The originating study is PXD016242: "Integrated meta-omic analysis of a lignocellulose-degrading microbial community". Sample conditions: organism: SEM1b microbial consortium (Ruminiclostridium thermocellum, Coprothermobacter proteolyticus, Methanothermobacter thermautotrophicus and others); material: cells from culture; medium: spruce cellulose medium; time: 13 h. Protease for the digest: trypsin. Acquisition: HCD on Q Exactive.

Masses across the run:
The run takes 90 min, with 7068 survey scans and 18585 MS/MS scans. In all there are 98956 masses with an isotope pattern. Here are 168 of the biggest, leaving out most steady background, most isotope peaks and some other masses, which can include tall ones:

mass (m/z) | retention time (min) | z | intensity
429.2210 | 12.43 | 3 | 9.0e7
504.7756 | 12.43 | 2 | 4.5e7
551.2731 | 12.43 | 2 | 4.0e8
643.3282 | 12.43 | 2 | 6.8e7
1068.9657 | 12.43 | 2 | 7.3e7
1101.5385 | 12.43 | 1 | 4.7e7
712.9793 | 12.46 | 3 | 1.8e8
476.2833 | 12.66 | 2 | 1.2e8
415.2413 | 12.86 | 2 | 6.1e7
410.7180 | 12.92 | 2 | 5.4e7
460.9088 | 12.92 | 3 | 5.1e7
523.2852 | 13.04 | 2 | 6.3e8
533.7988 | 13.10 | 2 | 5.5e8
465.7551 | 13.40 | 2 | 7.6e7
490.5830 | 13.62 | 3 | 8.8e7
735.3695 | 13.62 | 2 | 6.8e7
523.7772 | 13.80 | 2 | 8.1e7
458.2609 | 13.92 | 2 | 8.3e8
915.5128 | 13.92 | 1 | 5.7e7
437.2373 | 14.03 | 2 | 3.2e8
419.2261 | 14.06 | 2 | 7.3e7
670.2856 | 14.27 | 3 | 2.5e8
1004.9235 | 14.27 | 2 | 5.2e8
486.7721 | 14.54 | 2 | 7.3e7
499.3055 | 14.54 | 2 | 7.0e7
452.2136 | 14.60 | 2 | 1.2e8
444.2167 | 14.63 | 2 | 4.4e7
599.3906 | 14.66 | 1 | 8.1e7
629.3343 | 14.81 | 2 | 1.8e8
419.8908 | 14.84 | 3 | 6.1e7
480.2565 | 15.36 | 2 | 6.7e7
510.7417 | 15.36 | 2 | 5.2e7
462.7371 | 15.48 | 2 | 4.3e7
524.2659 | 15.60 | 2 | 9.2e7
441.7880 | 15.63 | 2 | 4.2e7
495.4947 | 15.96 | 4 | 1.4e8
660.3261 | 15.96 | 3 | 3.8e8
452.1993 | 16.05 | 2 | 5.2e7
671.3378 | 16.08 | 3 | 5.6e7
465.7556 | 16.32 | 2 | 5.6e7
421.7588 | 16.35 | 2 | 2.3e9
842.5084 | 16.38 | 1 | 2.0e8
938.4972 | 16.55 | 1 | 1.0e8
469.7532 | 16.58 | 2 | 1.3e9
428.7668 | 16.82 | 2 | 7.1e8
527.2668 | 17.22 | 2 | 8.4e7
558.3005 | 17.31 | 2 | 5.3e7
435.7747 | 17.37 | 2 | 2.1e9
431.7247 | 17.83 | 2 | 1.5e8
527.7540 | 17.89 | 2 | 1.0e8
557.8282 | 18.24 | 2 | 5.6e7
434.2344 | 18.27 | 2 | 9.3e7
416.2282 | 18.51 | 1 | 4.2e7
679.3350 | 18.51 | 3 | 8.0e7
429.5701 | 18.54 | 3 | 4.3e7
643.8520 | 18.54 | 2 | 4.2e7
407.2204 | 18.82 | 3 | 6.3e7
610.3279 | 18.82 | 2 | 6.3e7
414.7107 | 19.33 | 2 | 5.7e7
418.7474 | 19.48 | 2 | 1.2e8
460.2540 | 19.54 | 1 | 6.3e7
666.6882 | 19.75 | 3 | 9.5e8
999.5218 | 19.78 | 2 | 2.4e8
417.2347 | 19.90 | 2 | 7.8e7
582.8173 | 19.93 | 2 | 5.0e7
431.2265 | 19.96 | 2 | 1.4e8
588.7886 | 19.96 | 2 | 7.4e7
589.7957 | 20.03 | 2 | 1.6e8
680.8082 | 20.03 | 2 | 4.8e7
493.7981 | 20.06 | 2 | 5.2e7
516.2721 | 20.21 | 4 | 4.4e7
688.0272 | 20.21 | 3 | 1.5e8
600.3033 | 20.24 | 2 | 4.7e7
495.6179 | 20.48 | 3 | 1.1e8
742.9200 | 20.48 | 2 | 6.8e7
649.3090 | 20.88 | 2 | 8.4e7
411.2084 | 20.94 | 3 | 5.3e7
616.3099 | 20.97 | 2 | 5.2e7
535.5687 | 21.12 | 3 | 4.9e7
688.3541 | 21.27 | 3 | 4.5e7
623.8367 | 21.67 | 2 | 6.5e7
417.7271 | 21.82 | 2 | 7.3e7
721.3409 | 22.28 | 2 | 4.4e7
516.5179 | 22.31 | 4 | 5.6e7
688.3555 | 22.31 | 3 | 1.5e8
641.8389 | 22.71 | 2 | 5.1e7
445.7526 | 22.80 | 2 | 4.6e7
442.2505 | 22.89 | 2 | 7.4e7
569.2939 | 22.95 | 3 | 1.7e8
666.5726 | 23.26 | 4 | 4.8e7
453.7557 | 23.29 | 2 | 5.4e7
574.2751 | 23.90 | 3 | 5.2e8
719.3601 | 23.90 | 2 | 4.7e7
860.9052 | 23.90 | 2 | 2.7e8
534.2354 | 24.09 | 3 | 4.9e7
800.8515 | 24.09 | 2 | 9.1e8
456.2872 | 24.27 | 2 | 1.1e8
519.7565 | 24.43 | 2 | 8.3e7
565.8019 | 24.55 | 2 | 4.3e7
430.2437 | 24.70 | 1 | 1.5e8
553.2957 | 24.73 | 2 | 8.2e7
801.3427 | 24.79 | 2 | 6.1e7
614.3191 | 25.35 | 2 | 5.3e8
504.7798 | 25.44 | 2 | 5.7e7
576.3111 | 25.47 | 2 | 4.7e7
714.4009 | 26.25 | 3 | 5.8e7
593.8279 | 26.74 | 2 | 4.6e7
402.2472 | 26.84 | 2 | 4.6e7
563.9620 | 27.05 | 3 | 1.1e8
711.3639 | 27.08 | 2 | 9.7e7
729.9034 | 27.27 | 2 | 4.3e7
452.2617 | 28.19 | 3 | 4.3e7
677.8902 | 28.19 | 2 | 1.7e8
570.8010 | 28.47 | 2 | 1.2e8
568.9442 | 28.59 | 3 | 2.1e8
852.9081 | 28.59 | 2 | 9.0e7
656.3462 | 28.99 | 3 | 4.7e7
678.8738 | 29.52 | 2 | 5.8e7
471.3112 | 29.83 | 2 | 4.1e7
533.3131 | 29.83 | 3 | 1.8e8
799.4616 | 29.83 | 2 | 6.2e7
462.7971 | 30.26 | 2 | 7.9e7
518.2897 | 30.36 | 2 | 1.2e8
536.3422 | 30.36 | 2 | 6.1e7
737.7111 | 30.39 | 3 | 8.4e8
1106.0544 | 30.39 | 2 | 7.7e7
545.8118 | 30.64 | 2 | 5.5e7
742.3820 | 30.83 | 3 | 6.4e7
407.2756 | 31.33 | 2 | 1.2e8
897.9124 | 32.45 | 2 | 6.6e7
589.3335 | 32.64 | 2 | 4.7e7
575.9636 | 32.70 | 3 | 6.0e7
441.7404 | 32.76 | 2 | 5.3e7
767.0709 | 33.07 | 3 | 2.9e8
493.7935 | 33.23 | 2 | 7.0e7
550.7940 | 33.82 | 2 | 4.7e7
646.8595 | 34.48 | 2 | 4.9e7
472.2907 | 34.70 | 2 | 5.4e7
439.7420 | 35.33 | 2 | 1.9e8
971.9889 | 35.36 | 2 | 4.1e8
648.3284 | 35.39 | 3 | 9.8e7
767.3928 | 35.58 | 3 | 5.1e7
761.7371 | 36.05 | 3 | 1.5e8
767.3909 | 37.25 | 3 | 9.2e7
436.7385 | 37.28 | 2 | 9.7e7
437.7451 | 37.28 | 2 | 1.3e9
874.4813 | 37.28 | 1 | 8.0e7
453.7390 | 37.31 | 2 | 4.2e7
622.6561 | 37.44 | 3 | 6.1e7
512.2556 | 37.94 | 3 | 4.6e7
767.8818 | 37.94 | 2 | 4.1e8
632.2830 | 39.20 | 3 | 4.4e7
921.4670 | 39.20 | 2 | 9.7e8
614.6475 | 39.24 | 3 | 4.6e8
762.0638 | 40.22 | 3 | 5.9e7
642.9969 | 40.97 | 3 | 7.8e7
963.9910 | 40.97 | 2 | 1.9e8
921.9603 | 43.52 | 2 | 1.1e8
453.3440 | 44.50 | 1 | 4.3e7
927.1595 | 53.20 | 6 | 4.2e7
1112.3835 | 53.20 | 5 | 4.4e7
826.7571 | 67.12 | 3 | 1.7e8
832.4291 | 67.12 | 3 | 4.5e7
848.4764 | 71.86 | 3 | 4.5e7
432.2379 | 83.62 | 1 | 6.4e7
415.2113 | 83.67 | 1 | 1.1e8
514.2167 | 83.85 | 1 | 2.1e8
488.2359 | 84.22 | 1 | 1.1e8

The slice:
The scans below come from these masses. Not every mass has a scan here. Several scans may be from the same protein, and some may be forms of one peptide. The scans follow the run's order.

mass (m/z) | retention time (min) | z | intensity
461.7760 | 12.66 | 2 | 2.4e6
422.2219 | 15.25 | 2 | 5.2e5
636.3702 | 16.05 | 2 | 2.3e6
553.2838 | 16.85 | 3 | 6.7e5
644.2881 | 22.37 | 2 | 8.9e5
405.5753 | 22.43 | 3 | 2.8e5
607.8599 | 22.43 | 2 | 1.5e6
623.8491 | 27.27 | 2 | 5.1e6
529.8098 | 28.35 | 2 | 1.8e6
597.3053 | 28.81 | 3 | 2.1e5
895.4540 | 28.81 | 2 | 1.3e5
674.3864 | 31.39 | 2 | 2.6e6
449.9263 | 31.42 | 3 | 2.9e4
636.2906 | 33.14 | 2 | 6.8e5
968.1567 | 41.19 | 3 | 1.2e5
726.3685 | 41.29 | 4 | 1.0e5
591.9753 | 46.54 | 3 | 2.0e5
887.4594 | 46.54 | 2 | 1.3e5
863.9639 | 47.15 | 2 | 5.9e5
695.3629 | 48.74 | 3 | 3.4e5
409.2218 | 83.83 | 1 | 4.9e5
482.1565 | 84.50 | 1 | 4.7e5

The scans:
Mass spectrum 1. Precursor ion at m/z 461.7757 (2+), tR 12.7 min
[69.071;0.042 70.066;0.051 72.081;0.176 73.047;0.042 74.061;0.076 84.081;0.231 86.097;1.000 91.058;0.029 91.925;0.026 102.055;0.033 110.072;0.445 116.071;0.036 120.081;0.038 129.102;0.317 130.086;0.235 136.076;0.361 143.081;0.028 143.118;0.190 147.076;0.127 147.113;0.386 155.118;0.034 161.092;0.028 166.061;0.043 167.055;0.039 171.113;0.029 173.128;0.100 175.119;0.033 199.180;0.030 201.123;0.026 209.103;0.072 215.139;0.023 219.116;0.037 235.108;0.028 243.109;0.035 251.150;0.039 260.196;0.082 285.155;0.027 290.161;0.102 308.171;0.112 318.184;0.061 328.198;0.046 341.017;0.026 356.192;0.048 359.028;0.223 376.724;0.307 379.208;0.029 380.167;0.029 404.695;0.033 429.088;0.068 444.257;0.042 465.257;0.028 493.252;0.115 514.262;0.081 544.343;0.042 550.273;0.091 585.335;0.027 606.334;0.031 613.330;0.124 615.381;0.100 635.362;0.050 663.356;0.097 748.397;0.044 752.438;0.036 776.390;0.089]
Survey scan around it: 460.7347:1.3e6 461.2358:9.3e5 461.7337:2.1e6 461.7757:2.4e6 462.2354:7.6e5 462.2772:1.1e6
Matched peaks: [(147.11, "y1 +K"), (260.20, "y2 +I"), (544.34, "y5 +GNI"), (615.38, "y6 +A"), (752.44, "y7 +H"), (376.72, "y7^2"), (171.11, "b2 +GI"), (308.17, "b3 +H"), (379.21, "b4 +A"), (550.27, "b6 +GN"), (663.36, "b7 +I"), (129.10, "y1-H2O"), (130.09, "y1-NH3"), (290.16, "b3-H2O"), (143.12, "a2"), (635.36, "a7"), (209.10, "internal HA"), (243.11, "internal AGN"), (251.15, "internal IH"), (285.16, "internal GNI"), (356.19, "internal AGNI"), (380.17, "internal HAGN"), (84.08, "imm K-NH3"), (86.10, "imm L/I"), (110.07, "imm H")]
Best hit: GIHAGNIIK (confidence 0.99)

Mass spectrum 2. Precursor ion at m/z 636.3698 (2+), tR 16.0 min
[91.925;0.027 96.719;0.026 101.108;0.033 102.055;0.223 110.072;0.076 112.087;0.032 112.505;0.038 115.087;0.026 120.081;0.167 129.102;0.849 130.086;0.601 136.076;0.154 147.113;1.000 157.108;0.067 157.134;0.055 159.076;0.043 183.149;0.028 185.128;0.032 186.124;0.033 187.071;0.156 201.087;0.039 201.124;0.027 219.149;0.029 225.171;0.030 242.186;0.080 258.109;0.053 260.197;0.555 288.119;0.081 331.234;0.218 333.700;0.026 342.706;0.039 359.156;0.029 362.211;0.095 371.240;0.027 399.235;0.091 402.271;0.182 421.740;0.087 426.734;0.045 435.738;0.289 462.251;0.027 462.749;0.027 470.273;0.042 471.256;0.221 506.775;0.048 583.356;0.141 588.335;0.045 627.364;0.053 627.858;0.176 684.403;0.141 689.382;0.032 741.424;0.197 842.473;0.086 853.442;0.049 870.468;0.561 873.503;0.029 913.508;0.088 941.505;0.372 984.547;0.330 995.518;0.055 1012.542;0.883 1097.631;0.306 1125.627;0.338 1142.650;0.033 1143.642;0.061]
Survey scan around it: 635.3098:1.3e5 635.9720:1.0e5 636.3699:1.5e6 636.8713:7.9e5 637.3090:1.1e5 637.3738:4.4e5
Matched peaks: [(147.11, "y1 +K"), (260.20, "y2 +L"), (331.23, "y3 +A"), (402.27, "y4 +A"), (588.34, "y6 +GE"), (689.38, "y7 +T"), (873.50, "y9 +AL"), (399.24, "b3 +RIE"), (470.27, "b4 +A"), (583.36, "b5 +L"), (684.40, "b6 +T"), (342.71, "b6^2"), (741.42, "b7 +G"), (870.47, "b8 +E"), (435.74, "b8^2"), (941.51, "b9 +A"), (471.26, "b9^2"), (1012.54, "b10 +A"), (506.78, "b10^2"), (1125.63, "b11 +L"), (129.10, "y1-H2O"), (130.09, "y1-NH3"), (242.19, "y2-H2O"), (333.70, "b6-H2O^2"), (362.21, "b7-H2O^2"), (853.44, "b8-NH3"), (426.73, "b8-H2O^2"), (462.25, "b9-H2O^2"), (995.52, "b10-NH3"), (371.24, "a3"), (842.47, "a8"), (913.51, "a9"), (984.55, "a10"), (1097.63, "a11"), (627.36, "prec-H2O^2"), (627.86, "prec-NH3^2"), (157.13, "internal AL-CO"), (159.08, "internal TG"), (185.13, "internal AL"), (187.07, "internal GE"), (201.09, "internal EA"), (258.11, "internal GEA"), (288.12, "internal TGE"), (359.16, "internal TGEA"), (101.11, "imm K"), (102.06, "imm E"), (112.09, "imm R-NH3"), (462.75, "b9-H2O^2 isotope")]
Best hit: RIEALTGEAALK (confidence 0.99)

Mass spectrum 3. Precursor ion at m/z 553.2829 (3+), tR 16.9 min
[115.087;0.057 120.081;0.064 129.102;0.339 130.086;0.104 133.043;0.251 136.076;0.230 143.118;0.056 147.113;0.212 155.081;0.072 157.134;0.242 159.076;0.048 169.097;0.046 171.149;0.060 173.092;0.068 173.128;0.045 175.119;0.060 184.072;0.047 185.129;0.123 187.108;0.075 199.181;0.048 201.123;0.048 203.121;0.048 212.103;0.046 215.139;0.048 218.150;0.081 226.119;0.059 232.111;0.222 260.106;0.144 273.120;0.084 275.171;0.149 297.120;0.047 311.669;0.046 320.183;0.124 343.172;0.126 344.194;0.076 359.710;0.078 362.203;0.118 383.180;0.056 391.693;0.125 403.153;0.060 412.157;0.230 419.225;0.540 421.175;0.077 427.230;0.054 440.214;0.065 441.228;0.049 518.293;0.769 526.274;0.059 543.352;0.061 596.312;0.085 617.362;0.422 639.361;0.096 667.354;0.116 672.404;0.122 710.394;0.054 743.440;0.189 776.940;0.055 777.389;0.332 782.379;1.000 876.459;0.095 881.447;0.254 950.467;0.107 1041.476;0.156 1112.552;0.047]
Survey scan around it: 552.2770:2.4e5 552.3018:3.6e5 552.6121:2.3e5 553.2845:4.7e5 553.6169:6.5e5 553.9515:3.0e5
Matched peaks: [(147.11, "y1 +K"), (218.15, "y2 +A"), (275.17, "y3 +G"), (362.20, "y4 +S"), (419.23, "y5 +G"), (518.29, "y6 +V"), (617.36, "y7 +V"), (777.39, "y8 +C[Carbamidomethyl]"), (876.46, "y9 +V"), (343.17, "b3 +ADR"), (667.35, "b6 +PNI"), (782.38, "b7 +D"), (391.69, "b7^2"), (881.45, "b8 +V"), (441.23, "b8^2"), (1041.48, "b9 +C[Carbamidomethyl]"), (129.10, "y1-H2O"), (130.09, "y1-NH3"), (201.12, "y2-NH3"), (344.19, "y4-H2O"), (173.09, "y4-NH3^2"), (212.10, "b4-NH3^2"), (383.18, "b7-NH3^2"), (159.08, "a2"), (639.36, "a6"), (232.11, "internal VC[Carbamidomethyl]-CO"), (260.11, "internal VC[Carbamidomethyl]"), (273.12, "internal GSGA"), (440.21, "internal PNID"), (133.04, "imm C(cam)")]
Best hit: ADRPNIDVC[Carbamidomethyl]VVGSGAK (confidence 0.99)

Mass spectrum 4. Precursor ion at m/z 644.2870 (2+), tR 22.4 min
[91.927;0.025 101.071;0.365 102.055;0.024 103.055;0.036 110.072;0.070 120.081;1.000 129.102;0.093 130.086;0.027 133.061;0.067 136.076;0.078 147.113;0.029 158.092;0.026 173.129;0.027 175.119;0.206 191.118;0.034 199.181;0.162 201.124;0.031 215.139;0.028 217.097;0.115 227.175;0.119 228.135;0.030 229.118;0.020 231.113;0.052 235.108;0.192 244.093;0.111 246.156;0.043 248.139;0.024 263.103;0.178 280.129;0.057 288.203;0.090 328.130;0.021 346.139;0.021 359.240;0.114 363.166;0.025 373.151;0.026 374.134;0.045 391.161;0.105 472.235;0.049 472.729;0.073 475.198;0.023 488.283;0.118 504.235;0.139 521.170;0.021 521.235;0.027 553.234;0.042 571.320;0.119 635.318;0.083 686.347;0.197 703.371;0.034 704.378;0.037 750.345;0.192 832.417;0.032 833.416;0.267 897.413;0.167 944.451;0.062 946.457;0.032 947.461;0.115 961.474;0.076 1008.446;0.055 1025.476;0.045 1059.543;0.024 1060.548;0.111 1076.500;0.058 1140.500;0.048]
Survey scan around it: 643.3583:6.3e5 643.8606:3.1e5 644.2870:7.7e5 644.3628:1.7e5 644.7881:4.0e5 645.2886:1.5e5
Matched peaks: [(175.12, "y1 +R"), (288.20, "y2 +L"), (359.24, "y3 +A"), (488.28, "y4 +E"), (635.32, "y5 +M[Oxidation]"), (750.35, "y6 +D"), (897.41, "y7 +F"), (1025.48, "y8 +Q"), (1140.50, "y9 +D"), (263.10, "b2 +FD"), (391.16, "b3 +Q"), (158.09, "y1-NH3"), (571.32, "y5-CH4SO"), (686.35, "y6-CH4SO"), (833.42, "y7-CH4SO"), (961.47, "y8-CH4SO"), (1008.45, "y8-NH3"), (504.24, "y8-H2O^2"), (1076.50, "y9-CH4SO"), (373.15, "b3-H2O"), (374.13, "b3-NH3"), (235.11, "a2"), (363.17, "a3"), (244.09, "internal DQ"), (101.07, "imm Q"), (102.06, "imm E"), (120.08, "imm F")]
Best hit: FDQFDM[Oxidation]EALR (confidence 0.99)

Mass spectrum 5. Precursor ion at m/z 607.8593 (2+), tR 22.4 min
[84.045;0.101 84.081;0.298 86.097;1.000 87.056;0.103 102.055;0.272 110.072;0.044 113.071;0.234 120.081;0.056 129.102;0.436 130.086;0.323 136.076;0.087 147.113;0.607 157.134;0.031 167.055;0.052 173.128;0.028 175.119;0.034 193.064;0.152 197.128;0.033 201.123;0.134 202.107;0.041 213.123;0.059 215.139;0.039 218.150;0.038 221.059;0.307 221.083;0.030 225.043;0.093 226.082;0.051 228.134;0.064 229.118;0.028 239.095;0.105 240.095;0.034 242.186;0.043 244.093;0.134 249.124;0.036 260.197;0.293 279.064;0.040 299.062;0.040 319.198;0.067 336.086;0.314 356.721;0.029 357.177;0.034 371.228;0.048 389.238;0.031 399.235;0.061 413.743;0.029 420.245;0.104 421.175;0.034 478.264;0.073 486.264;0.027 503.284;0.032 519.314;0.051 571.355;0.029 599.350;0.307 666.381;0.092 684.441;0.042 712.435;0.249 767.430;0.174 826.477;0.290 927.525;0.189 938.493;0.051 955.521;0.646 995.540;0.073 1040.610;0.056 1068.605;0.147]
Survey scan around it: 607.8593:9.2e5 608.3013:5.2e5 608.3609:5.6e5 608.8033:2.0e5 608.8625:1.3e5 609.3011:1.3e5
Matched peaks: [(147.11, "y1 +K"), (260.20, "y2 +I"), (389.24, "y3 +E"), (503.28, "y4 +N"), (399.24, "b3 +RIE"), (486.26, "b4 +S"), (599.35, "b5 +L"), (712.44, "b6 +L"), (356.72, "b6^2"), (826.48, "b7 +N"), (413.74, "b7^2"), (955.52, "b8 +E"), (478.26, "b8^2"), (1068.61, "b9 +I"), (129.10, "y1-H2O"), (130.09, "y1-NH3"), (242.19, "y2-H2O"), (371.23, "y3-H2O"), (938.49, "b8-NH3"), (571.36, "a5"), (684.44, "a6"), (927.53, "a8"), (1040.61, "a9"), (173.13, "internal SL-CO"), (201.12, "internal SL"), (226.08, "internal NE-H2O"), (228.13, "internal LN"), (244.09, "internal NE"), (357.18, "internal LNE"), (84.05, "imm E-H2O"), (84.08, "imm K-NH3"), (86.10, "imm L/I"), (87.06, "imm N"), (102.06, "imm E")]
Best hit: RIESLLNEIK (confidence 0.99)

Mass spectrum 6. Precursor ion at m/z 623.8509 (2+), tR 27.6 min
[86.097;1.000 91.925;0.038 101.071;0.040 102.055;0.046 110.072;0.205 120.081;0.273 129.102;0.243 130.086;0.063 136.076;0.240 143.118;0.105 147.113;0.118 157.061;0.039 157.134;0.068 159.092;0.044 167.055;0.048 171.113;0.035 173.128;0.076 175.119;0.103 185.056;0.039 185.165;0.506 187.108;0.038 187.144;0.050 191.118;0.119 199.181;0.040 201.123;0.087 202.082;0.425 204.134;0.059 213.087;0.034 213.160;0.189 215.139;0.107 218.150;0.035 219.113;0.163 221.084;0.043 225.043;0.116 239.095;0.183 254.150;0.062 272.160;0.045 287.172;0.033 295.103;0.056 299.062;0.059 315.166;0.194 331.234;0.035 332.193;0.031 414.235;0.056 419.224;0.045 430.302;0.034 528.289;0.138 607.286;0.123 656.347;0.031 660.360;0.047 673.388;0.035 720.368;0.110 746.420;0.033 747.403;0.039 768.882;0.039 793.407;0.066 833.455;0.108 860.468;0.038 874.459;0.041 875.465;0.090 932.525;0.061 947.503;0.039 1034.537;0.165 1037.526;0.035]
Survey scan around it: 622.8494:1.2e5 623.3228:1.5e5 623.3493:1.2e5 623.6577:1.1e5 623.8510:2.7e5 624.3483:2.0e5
Matched peaks: [(147.11, "y1 +K"), (218.15, "y2 +A"), (331.23, "y3 +L"), (430.30, "y4 +V"), (660.36, "y6 +DD"), (860.47, "y8 +SL"), (947.50, "y9 +S"), (1034.54, "y10 +S"), (213.16, "b2 +LV"), (129.10, "y1-H2O"), (130.09, "y1-NH3"), (201.12, "y2-NH3"), (185.17, "a2"), (86.10, "imm L/I")]
Best hit: LVSSSLDDVLAK (confidence 0.98)

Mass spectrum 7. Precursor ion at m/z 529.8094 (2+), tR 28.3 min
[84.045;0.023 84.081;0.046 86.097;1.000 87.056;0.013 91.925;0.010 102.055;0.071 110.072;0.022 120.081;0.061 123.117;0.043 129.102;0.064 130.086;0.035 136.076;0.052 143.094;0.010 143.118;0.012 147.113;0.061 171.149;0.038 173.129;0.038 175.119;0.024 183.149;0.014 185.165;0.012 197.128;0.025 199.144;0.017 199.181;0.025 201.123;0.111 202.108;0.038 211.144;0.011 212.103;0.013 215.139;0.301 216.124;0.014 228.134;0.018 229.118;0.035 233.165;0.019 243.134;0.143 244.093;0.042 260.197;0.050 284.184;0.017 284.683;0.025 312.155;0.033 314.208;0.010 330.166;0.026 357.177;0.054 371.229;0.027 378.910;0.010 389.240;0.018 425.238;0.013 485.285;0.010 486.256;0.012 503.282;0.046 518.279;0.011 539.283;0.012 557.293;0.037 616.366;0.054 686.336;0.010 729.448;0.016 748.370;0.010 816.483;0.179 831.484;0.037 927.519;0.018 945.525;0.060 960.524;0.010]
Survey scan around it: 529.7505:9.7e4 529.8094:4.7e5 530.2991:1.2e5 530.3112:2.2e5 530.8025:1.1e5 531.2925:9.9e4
Relative to scan 5, this peptide measures about 156.10 Da lighter. The peaks in common include scan 5's y1, y2, y3 and y4. Moved by the same mass: scan 5's b3 to 243.13 (b2 here), b4 to 330.17 (b3 here).
Matched peaks: [(147.11, "y1 +K"), (260.20, "y2 +I"), (389.24, "y3 +E"), (503.28, "y4 +N"), (616.37, "y5 +L"), (729.45, "y6 +L"), (816.48, "y7 +S"), (945.53, "y8 +E"), (243.13, "b2 +IE"), (330.17, "b3 +S"), (129.10, "y1-H2O"), (130.09, "y1-NH3"), (371.23, "y3-H2O"), (486.26, "y4-NH3"), (927.52, "y8-H2O"), (312.16, "b3-H2O"), (425.24, "b4-H2O"), (215.14, "a2"), (173.13, "internal SL-CO"), (201.12, "internal SL"), (228.13, "internal LN"), (244.09, "internal NE"), (314.21, "internal SLL"), (357.18, "internal LNE"), (84.05, "imm E-H2O"), (84.08, "imm K-NH3"), (86.10, "imm L/I"), (87.06, "imm N"), (102.06, "imm E")]
Best hit: IESLLNEIK (confidence 0.99)

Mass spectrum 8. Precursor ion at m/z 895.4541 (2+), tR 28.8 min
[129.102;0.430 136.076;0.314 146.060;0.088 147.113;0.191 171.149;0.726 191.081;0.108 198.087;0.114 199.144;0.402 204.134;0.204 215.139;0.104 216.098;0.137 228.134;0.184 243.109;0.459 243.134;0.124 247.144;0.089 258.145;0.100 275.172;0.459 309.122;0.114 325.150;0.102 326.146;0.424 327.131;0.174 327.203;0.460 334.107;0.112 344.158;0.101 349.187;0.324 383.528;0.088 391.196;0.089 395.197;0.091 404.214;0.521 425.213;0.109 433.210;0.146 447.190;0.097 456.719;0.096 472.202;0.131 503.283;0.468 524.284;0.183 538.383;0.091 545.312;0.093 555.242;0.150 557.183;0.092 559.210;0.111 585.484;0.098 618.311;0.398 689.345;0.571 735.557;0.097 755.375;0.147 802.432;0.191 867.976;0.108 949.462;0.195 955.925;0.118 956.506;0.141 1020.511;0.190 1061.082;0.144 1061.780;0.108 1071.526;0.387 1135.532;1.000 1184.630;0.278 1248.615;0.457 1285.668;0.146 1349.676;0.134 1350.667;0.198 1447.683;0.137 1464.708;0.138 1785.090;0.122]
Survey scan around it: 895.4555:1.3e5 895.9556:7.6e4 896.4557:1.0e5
Matched peaks: [(147.11, "y1 +K"), (204.13, "y2 +G"), (275.17, "y3 +A"), (404.21, "y4 +E"), (503.28, "y5 +V"), (618.31, "y6 +D"), (689.35, "y7 +A"), (802.43, "y8 +I"), (949.46, "y9 +M[Oxidation]"), (1020.51, "y10 +A"), (1135.53, "y11 +D"), (1248.62, "y12 +I"), (199.14, "b2 +VV"), (327.20, "b3 +Q"), (129.10, "y1-H2O"), (258.15, "y3-NH3"), (956.51, "y10-CH4SO"), (1071.53, "y11-CH4SO"), (1285.67, "y13-CH4SO"), (524.28, "b5-H2O"), (171.15, "a2"), (198.09, "internal NT-H2O"), (215.14, "internal TI"), (216.10, "internal NT"), (228.13, "internal VQ"), (243.11, "internal QN"), (326.15, "internal QNT-H2O"), (334.11, "internal DAM[Oxidation]"), (344.16, "internal QNT"), (447.19, "internal IDAM[Oxidation]")]
Best hit: VVQNTIDAM[Oxidation]IADVEAGK (confidence 0.99)

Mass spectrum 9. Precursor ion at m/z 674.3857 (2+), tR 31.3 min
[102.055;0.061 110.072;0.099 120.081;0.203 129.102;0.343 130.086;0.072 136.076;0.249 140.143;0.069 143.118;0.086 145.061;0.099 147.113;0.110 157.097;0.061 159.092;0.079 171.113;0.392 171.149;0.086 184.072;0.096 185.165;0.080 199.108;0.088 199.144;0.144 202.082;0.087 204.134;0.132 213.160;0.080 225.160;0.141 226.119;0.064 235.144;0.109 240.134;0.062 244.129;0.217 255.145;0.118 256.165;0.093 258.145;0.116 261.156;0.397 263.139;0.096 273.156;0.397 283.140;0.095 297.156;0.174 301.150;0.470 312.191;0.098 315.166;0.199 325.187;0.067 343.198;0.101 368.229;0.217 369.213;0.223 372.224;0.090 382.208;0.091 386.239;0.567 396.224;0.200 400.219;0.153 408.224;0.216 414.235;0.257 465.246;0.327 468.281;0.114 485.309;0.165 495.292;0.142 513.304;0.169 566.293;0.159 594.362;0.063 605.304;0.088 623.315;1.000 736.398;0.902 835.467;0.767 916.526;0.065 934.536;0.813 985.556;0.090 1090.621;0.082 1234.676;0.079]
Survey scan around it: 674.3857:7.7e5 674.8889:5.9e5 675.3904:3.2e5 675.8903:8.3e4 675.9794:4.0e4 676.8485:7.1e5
Matched peaks: [(147.11, "y1 +K"), (204.13, "y2 +G"), (261.16, "y3 +G"), (408.22, "y4 +F"), (465.25, "y5 +G"), (566.29, "y6 +T"), (623.32, "y7 +G"), (736.40, "y8 +L"), (835.47, "y9 +V"), (934.54, "y10 +V"), (1090.62, "y12 +GV"), (1234.68, "y14 +GS"), (171.11, "b2 +LG"), (258.15, "b3 +S"), (315.17, "b4 +G"), (414.24, "b5 +V"), (513.30, "b6 +V"), (129.10, "y1-H2O"), (130.09, "y1-NH3"), (244.13, "y3-NH3"), (605.30, "y7-H2O"), (916.53, "y10-H2O"), (240.13, "b3-H2O"), (297.16, "b4-H2O"), (396.22, "b5-H2O"), (495.29, "b6-H2O"), (594.36, "b7-H2O"), (143.12, "a2"), (386.24, "a5"), (485.31, "a6"), (145.06, "internal GS"), (157.10, "internal GV"), (171.15, "internal VV-CO"), (184.07, "internal GSG-H2O"), (185.17, "internal VL-CO"), (199.14, "internal VV"), (202.08, "internal GSG"), (213.16, "internal VL"), (256.17, "internal GVV"), (301.15, "internal GSGV"), (343.20, "internal SGVV"), (120.08, "imm F")]
Best hit: LGSGVVVLGTGFGGK (confidence 0.99)

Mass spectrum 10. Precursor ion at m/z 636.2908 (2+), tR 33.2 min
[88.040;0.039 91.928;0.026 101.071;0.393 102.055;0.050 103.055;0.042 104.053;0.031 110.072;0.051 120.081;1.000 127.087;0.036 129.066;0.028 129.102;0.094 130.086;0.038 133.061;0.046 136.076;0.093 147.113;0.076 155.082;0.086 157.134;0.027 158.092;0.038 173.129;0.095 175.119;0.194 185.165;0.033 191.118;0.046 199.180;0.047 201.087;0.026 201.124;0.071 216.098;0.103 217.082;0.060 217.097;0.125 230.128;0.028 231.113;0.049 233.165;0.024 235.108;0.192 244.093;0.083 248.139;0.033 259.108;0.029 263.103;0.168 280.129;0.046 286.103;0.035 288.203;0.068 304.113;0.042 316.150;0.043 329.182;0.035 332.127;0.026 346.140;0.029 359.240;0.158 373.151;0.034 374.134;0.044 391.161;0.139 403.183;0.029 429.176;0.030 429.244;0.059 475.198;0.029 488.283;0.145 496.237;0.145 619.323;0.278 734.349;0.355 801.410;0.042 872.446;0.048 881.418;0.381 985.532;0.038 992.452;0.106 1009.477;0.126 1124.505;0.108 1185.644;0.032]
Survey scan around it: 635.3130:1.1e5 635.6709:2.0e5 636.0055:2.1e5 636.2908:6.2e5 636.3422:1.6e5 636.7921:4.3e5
Compared with scan 4, the neutral mass is about 15.99 Da lighter. Shared peaks include that scan's b2, b3, y1, y2, y3 and y4. Shifted by that mass: scan 4's y5 to 619.32, y6 to 734.35, y7 to 881.42, y8 to 1009.48, y9 to 1124.51.
Matched peaks: [(175.12, "y1 +R"), (288.20, "y2 +L"), (359.24, "y3 +A"), (488.28, "y4 +E"), (619.32, "y5 +M"), (734.35, "y6 +D"), (881.42, "y7 +F"), (1009.48, "y8 +Q"), (1124.51, "y9 +D"), (263.10, "b2 +FD"), (391.16, "b3 +Q"), (158.09, "y1-NH3"), (992.45, "y8-NH3"), (496.24, "y8-H2O^2"), (373.15, "b3-H2O"), (374.13, "b3-NH3"), (235.11, "a2"), (201.09, "internal EA"), (216.10, "internal DQ-CO"), (244.09, "internal DQ"), (332.13, "internal MEA"), (88.04, "imm D"), (101.07, "imm Q"), (102.06, "imm E"), (104.05, "imm M"), (120.08, "imm F")]
Best hit: FDQFDMEALR (confidence 0.99)

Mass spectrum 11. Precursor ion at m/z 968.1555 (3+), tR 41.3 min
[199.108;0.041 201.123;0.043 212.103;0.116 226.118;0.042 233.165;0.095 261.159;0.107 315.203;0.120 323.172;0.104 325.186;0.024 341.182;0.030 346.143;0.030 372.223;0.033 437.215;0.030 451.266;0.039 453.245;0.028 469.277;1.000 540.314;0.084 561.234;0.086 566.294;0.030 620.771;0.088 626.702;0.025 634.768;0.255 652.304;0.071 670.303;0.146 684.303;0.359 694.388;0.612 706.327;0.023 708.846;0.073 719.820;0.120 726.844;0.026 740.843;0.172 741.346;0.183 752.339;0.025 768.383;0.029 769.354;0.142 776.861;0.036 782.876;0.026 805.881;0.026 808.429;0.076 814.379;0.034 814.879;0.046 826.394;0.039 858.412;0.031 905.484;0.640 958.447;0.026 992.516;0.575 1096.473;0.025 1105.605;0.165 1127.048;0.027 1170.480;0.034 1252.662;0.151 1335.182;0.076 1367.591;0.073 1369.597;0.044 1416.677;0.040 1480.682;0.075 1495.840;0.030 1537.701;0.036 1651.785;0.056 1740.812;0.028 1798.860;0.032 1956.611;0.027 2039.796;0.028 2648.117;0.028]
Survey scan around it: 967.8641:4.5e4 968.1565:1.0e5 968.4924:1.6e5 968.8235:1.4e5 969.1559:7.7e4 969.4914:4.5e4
Matched peaks: [(315.20, "y3 +PAK"), (372.22, "y4 +G"), (469.28, "y5 +P"), (540.31, "y6 +A"), (694.39, "y8 +PG"), (808.43, "y9 +N"), (905.48, "y10 +P"), (453.25, "y10^2"), (992.52, "y11 +S"), (1105.61, "y12 +I"), (1252.66, "y13 +F"), (719.82, "b12^2"), (1537.70, "b13 +V"), (769.35, "b13^2"), (201.12, "y2-NH3"), (199.11, "internal PT"), (212.10, "internal PN"), (226.12, "internal PGA"), (233.17, "internal IF-CO"), (261.16, "internal IF"), (323.17, "internal PGAP"), (346.14, "internal PTM[Oxidation]"), (437.22, "internal PNPGA")]
Best hit: AVPTM[Oxidation]LEM[Oxidation]DRDFVIFISPNPGAPGPAK (confidence 0.90)

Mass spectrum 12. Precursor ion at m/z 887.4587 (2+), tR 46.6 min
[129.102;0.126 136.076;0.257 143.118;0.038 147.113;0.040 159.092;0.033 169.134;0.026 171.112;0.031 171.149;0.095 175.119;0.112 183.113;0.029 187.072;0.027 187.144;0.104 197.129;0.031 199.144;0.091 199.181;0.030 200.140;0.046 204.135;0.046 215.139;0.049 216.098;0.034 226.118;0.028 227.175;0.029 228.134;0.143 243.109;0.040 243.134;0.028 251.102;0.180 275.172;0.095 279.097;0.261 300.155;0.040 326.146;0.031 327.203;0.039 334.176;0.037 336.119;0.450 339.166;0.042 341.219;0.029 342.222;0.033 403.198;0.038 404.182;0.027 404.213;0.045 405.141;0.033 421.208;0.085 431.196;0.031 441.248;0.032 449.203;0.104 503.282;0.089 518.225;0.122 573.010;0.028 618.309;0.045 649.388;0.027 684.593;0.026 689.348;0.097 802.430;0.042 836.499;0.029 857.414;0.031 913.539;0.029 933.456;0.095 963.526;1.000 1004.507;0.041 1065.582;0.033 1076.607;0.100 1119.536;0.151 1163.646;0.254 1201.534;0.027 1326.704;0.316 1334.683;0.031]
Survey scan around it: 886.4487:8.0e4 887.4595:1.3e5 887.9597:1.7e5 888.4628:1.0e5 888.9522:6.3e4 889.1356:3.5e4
Compared with scan 8, the neutral mass is about 15.99 Da lighter. Shared peaks include scan 8's y1, y2, y3, y4, y5, y6, y7 and y8. Moved by the same mass: scan 8's y10 to 1004.51, y11 to 1119.54.
Matched peaks: [(147.11, "y1 +K"), (204.14, "y2 +G"), (275.17, "y3 +A"), (404.21, "y4 +E"), (503.28, "y5 +V"), (618.31, "y6 +D"), (689.35, "y7 +A"), (802.43, "y8 +I"), (1004.51, "y10 +AM"), (1119.54, "y11 +D"), (199.14, "b2 +VV"), (327.20, "b3 +Q"), (441.25, "b4 +N"), (129.10, "y1-H2O"), (171.15, "a2")]
Best hit: VVQNTIDAMIADVEAGK (confidence 0.99)
Apparently also in the isolation window: DYGIYSIPTTYVINR (2+), giving y1 175.12, b2 279.10, b3 336.12, b4 449.20, y8 963.53, y9 1076.61, y10 1163.65, y11 1326.70

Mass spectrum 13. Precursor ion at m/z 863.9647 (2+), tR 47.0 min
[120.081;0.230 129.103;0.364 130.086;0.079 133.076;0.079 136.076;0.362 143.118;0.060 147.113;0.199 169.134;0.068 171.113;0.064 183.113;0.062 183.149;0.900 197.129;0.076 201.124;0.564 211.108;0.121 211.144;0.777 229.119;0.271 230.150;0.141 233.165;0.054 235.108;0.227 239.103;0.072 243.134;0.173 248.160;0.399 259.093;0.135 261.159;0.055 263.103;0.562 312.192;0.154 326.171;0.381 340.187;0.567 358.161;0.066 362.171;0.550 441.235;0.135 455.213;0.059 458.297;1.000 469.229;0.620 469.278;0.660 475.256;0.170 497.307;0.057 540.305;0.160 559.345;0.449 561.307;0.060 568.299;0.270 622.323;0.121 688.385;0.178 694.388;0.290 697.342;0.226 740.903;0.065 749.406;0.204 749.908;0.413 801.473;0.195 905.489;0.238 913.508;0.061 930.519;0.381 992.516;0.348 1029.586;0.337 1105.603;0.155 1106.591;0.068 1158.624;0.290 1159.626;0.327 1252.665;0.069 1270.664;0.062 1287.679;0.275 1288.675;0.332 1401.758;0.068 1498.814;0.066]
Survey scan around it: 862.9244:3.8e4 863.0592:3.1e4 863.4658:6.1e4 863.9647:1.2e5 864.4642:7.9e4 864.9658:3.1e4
Relative to scan 11, this peptide measures about 1175.53 Da lighter. Shared peaks include that scan's y5, y8, y10, y11, y12 and y13. Shifted by that mass: that scan's b13 to 362.17 (b3 here).
Matched peaks: [(147.11, "y1 +K"), (469.28, "y5"), (694.39, "y8 +PGA"), (905.49, "y10 +PN"), (992.52, "y11 +S"), (1105.60, "y12 +I"), (1252.67, "y13 +F"), (263.10, "b2 +DF"), (362.17, "b3 +V"), (475.26, "b4 +I"), (622.32, "b5 +F"), (129.10, "y1-H2O"), (130.09, "y1-NH3"), (201.12, "y2-NH3"), (235.11, "a2"), (120.08, "imm F")]
Best hit: DFVIFISPNPGAPGPAK (confidence 0.99)

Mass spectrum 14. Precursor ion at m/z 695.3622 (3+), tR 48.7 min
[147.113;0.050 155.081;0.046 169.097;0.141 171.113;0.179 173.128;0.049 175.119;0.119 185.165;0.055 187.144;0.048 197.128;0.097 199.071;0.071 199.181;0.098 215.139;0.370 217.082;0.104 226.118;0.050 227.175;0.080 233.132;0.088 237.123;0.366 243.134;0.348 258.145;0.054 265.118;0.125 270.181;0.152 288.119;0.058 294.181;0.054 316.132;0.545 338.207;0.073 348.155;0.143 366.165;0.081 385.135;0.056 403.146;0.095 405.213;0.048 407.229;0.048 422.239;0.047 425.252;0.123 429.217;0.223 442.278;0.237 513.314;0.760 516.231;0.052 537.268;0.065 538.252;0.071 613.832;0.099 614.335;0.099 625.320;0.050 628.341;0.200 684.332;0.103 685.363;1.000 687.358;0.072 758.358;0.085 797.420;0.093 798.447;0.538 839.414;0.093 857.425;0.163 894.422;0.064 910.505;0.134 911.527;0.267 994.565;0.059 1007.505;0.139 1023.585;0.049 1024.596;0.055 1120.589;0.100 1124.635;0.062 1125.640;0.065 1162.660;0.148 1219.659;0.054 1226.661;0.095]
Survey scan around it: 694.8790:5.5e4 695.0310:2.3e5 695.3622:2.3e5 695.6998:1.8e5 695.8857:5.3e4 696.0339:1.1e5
Matched peaks: [(175.12, "y1 +R"), (442.28, "y4 +PGL"), (513.31, "y5 +A"), (628.34, "y6 +D"), (685.36, "y7 +G"), (798.45, "y8 +I"), (911.53, "y9 +I"), (1226.66, "y12 +PAM[Oxidation]"), (613.83, "y12^2"), (243.13, "b2 +EL"), (758.36, "b7"), (857.43, "b8 +V"), (425.25, "y4-NH3"), (994.57, "y10-CH4SO"), (1162.66, "y12-CH4SO"), (338.21, "b3-H2O"), (625.32, "b6-H2O"), (839.41, "b8-H2O"), (1007.51, "b10-H2O"), (215.14, "a2"), (155.08, "internal PG"), (169.10, "internal PA"), (171.11, "internal IG"), (197.13, "internal VP"), (199.07, "internal SE-H2O"), (199.18, "internal LL-CO"), (217.08, "internal SE"), (226.12, "internal APG"), (227.18, "internal LL"), (288.12, "internal SEA"), (316.13, "internal PAM[Oxidation]"), (403.15, "internal SEAD"), (429.22, "internal PAM[Oxidation]I"), (614.34, "y12^2 isotope")]
Best hit: ELLSEADVPAM[Oxidation]IIGDAPGLR with an M+1 precursor (confidence 0.99)

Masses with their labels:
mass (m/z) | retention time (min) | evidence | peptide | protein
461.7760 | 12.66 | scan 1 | GIHAGNIIK | alaS
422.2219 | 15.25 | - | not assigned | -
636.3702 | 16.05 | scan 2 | RIEALTGEAALK | alaS
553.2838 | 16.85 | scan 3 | ADRPNIDVC[Carbamidomethyl]VVGSGAK | mtd
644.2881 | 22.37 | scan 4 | FDQFDM[Oxidation]EALR | alaS
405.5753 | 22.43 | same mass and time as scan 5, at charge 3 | RIESLLNEIK | alaS
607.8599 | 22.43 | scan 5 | RIESLLNEIK | alaS
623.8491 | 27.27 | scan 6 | LVSSSLDDVLAK | alaS
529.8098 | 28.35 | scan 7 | IESLLNEIK | alaS
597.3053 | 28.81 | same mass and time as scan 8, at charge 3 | VVQNTIDAM[Oxidation]IADVEAGK | mtd
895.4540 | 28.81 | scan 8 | VVQNTIDAM[Oxidation]IADVEAGK | mtd
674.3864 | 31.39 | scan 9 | LGSGVVVLGTGFGGK | alaS
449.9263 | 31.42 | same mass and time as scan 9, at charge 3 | LGSGVVVLGTGFGGK | alaS
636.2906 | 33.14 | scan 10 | FDQFDMEALR | alaS
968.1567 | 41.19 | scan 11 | AVPTM[Oxidation]LEM[Oxidation]DRDFVIFISPNPGAPGPAK | mtd
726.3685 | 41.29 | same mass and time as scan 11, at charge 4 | AVPTM[Oxidation]LEM[Oxidation]DRDFVIFISPNPGAPGPAK | mtd
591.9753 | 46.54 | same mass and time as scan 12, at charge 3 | VVQNTIDAMIADVEAGK | mtd
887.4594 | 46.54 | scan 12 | VVQNTIDAMIADVEAGK | mtd
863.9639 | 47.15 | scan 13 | DFVIFISPNPGAPGPAK | mtd
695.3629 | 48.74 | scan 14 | ELLSEADVPAM[Oxidation]IIGDAPGLR with an M+1 precursor | mtd
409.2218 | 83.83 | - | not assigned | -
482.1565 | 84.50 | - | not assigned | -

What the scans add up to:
- Scans 1, 2, 4, 5, 6, 7, 9 and 10: 7 peptides of Alanine--tRNA ligase (alaS, A3DKB6, Acetivibrio thermocellus). These scans cover residues 696-707, 733-742, 755-766, 780-789, 799-813 and 828-836 of its 880 residues.
- Scans 3, 8, 11, 12, 13 and 14: 5 peptides of F420-dependent methylenetetrahydromethanopterin dehydrogenase (mtd, Q50501, Methanothermobacter thermautotrophicus). These scans cover residues 27-42, 51-77, 80-99 and 151-167 of its 276 residues.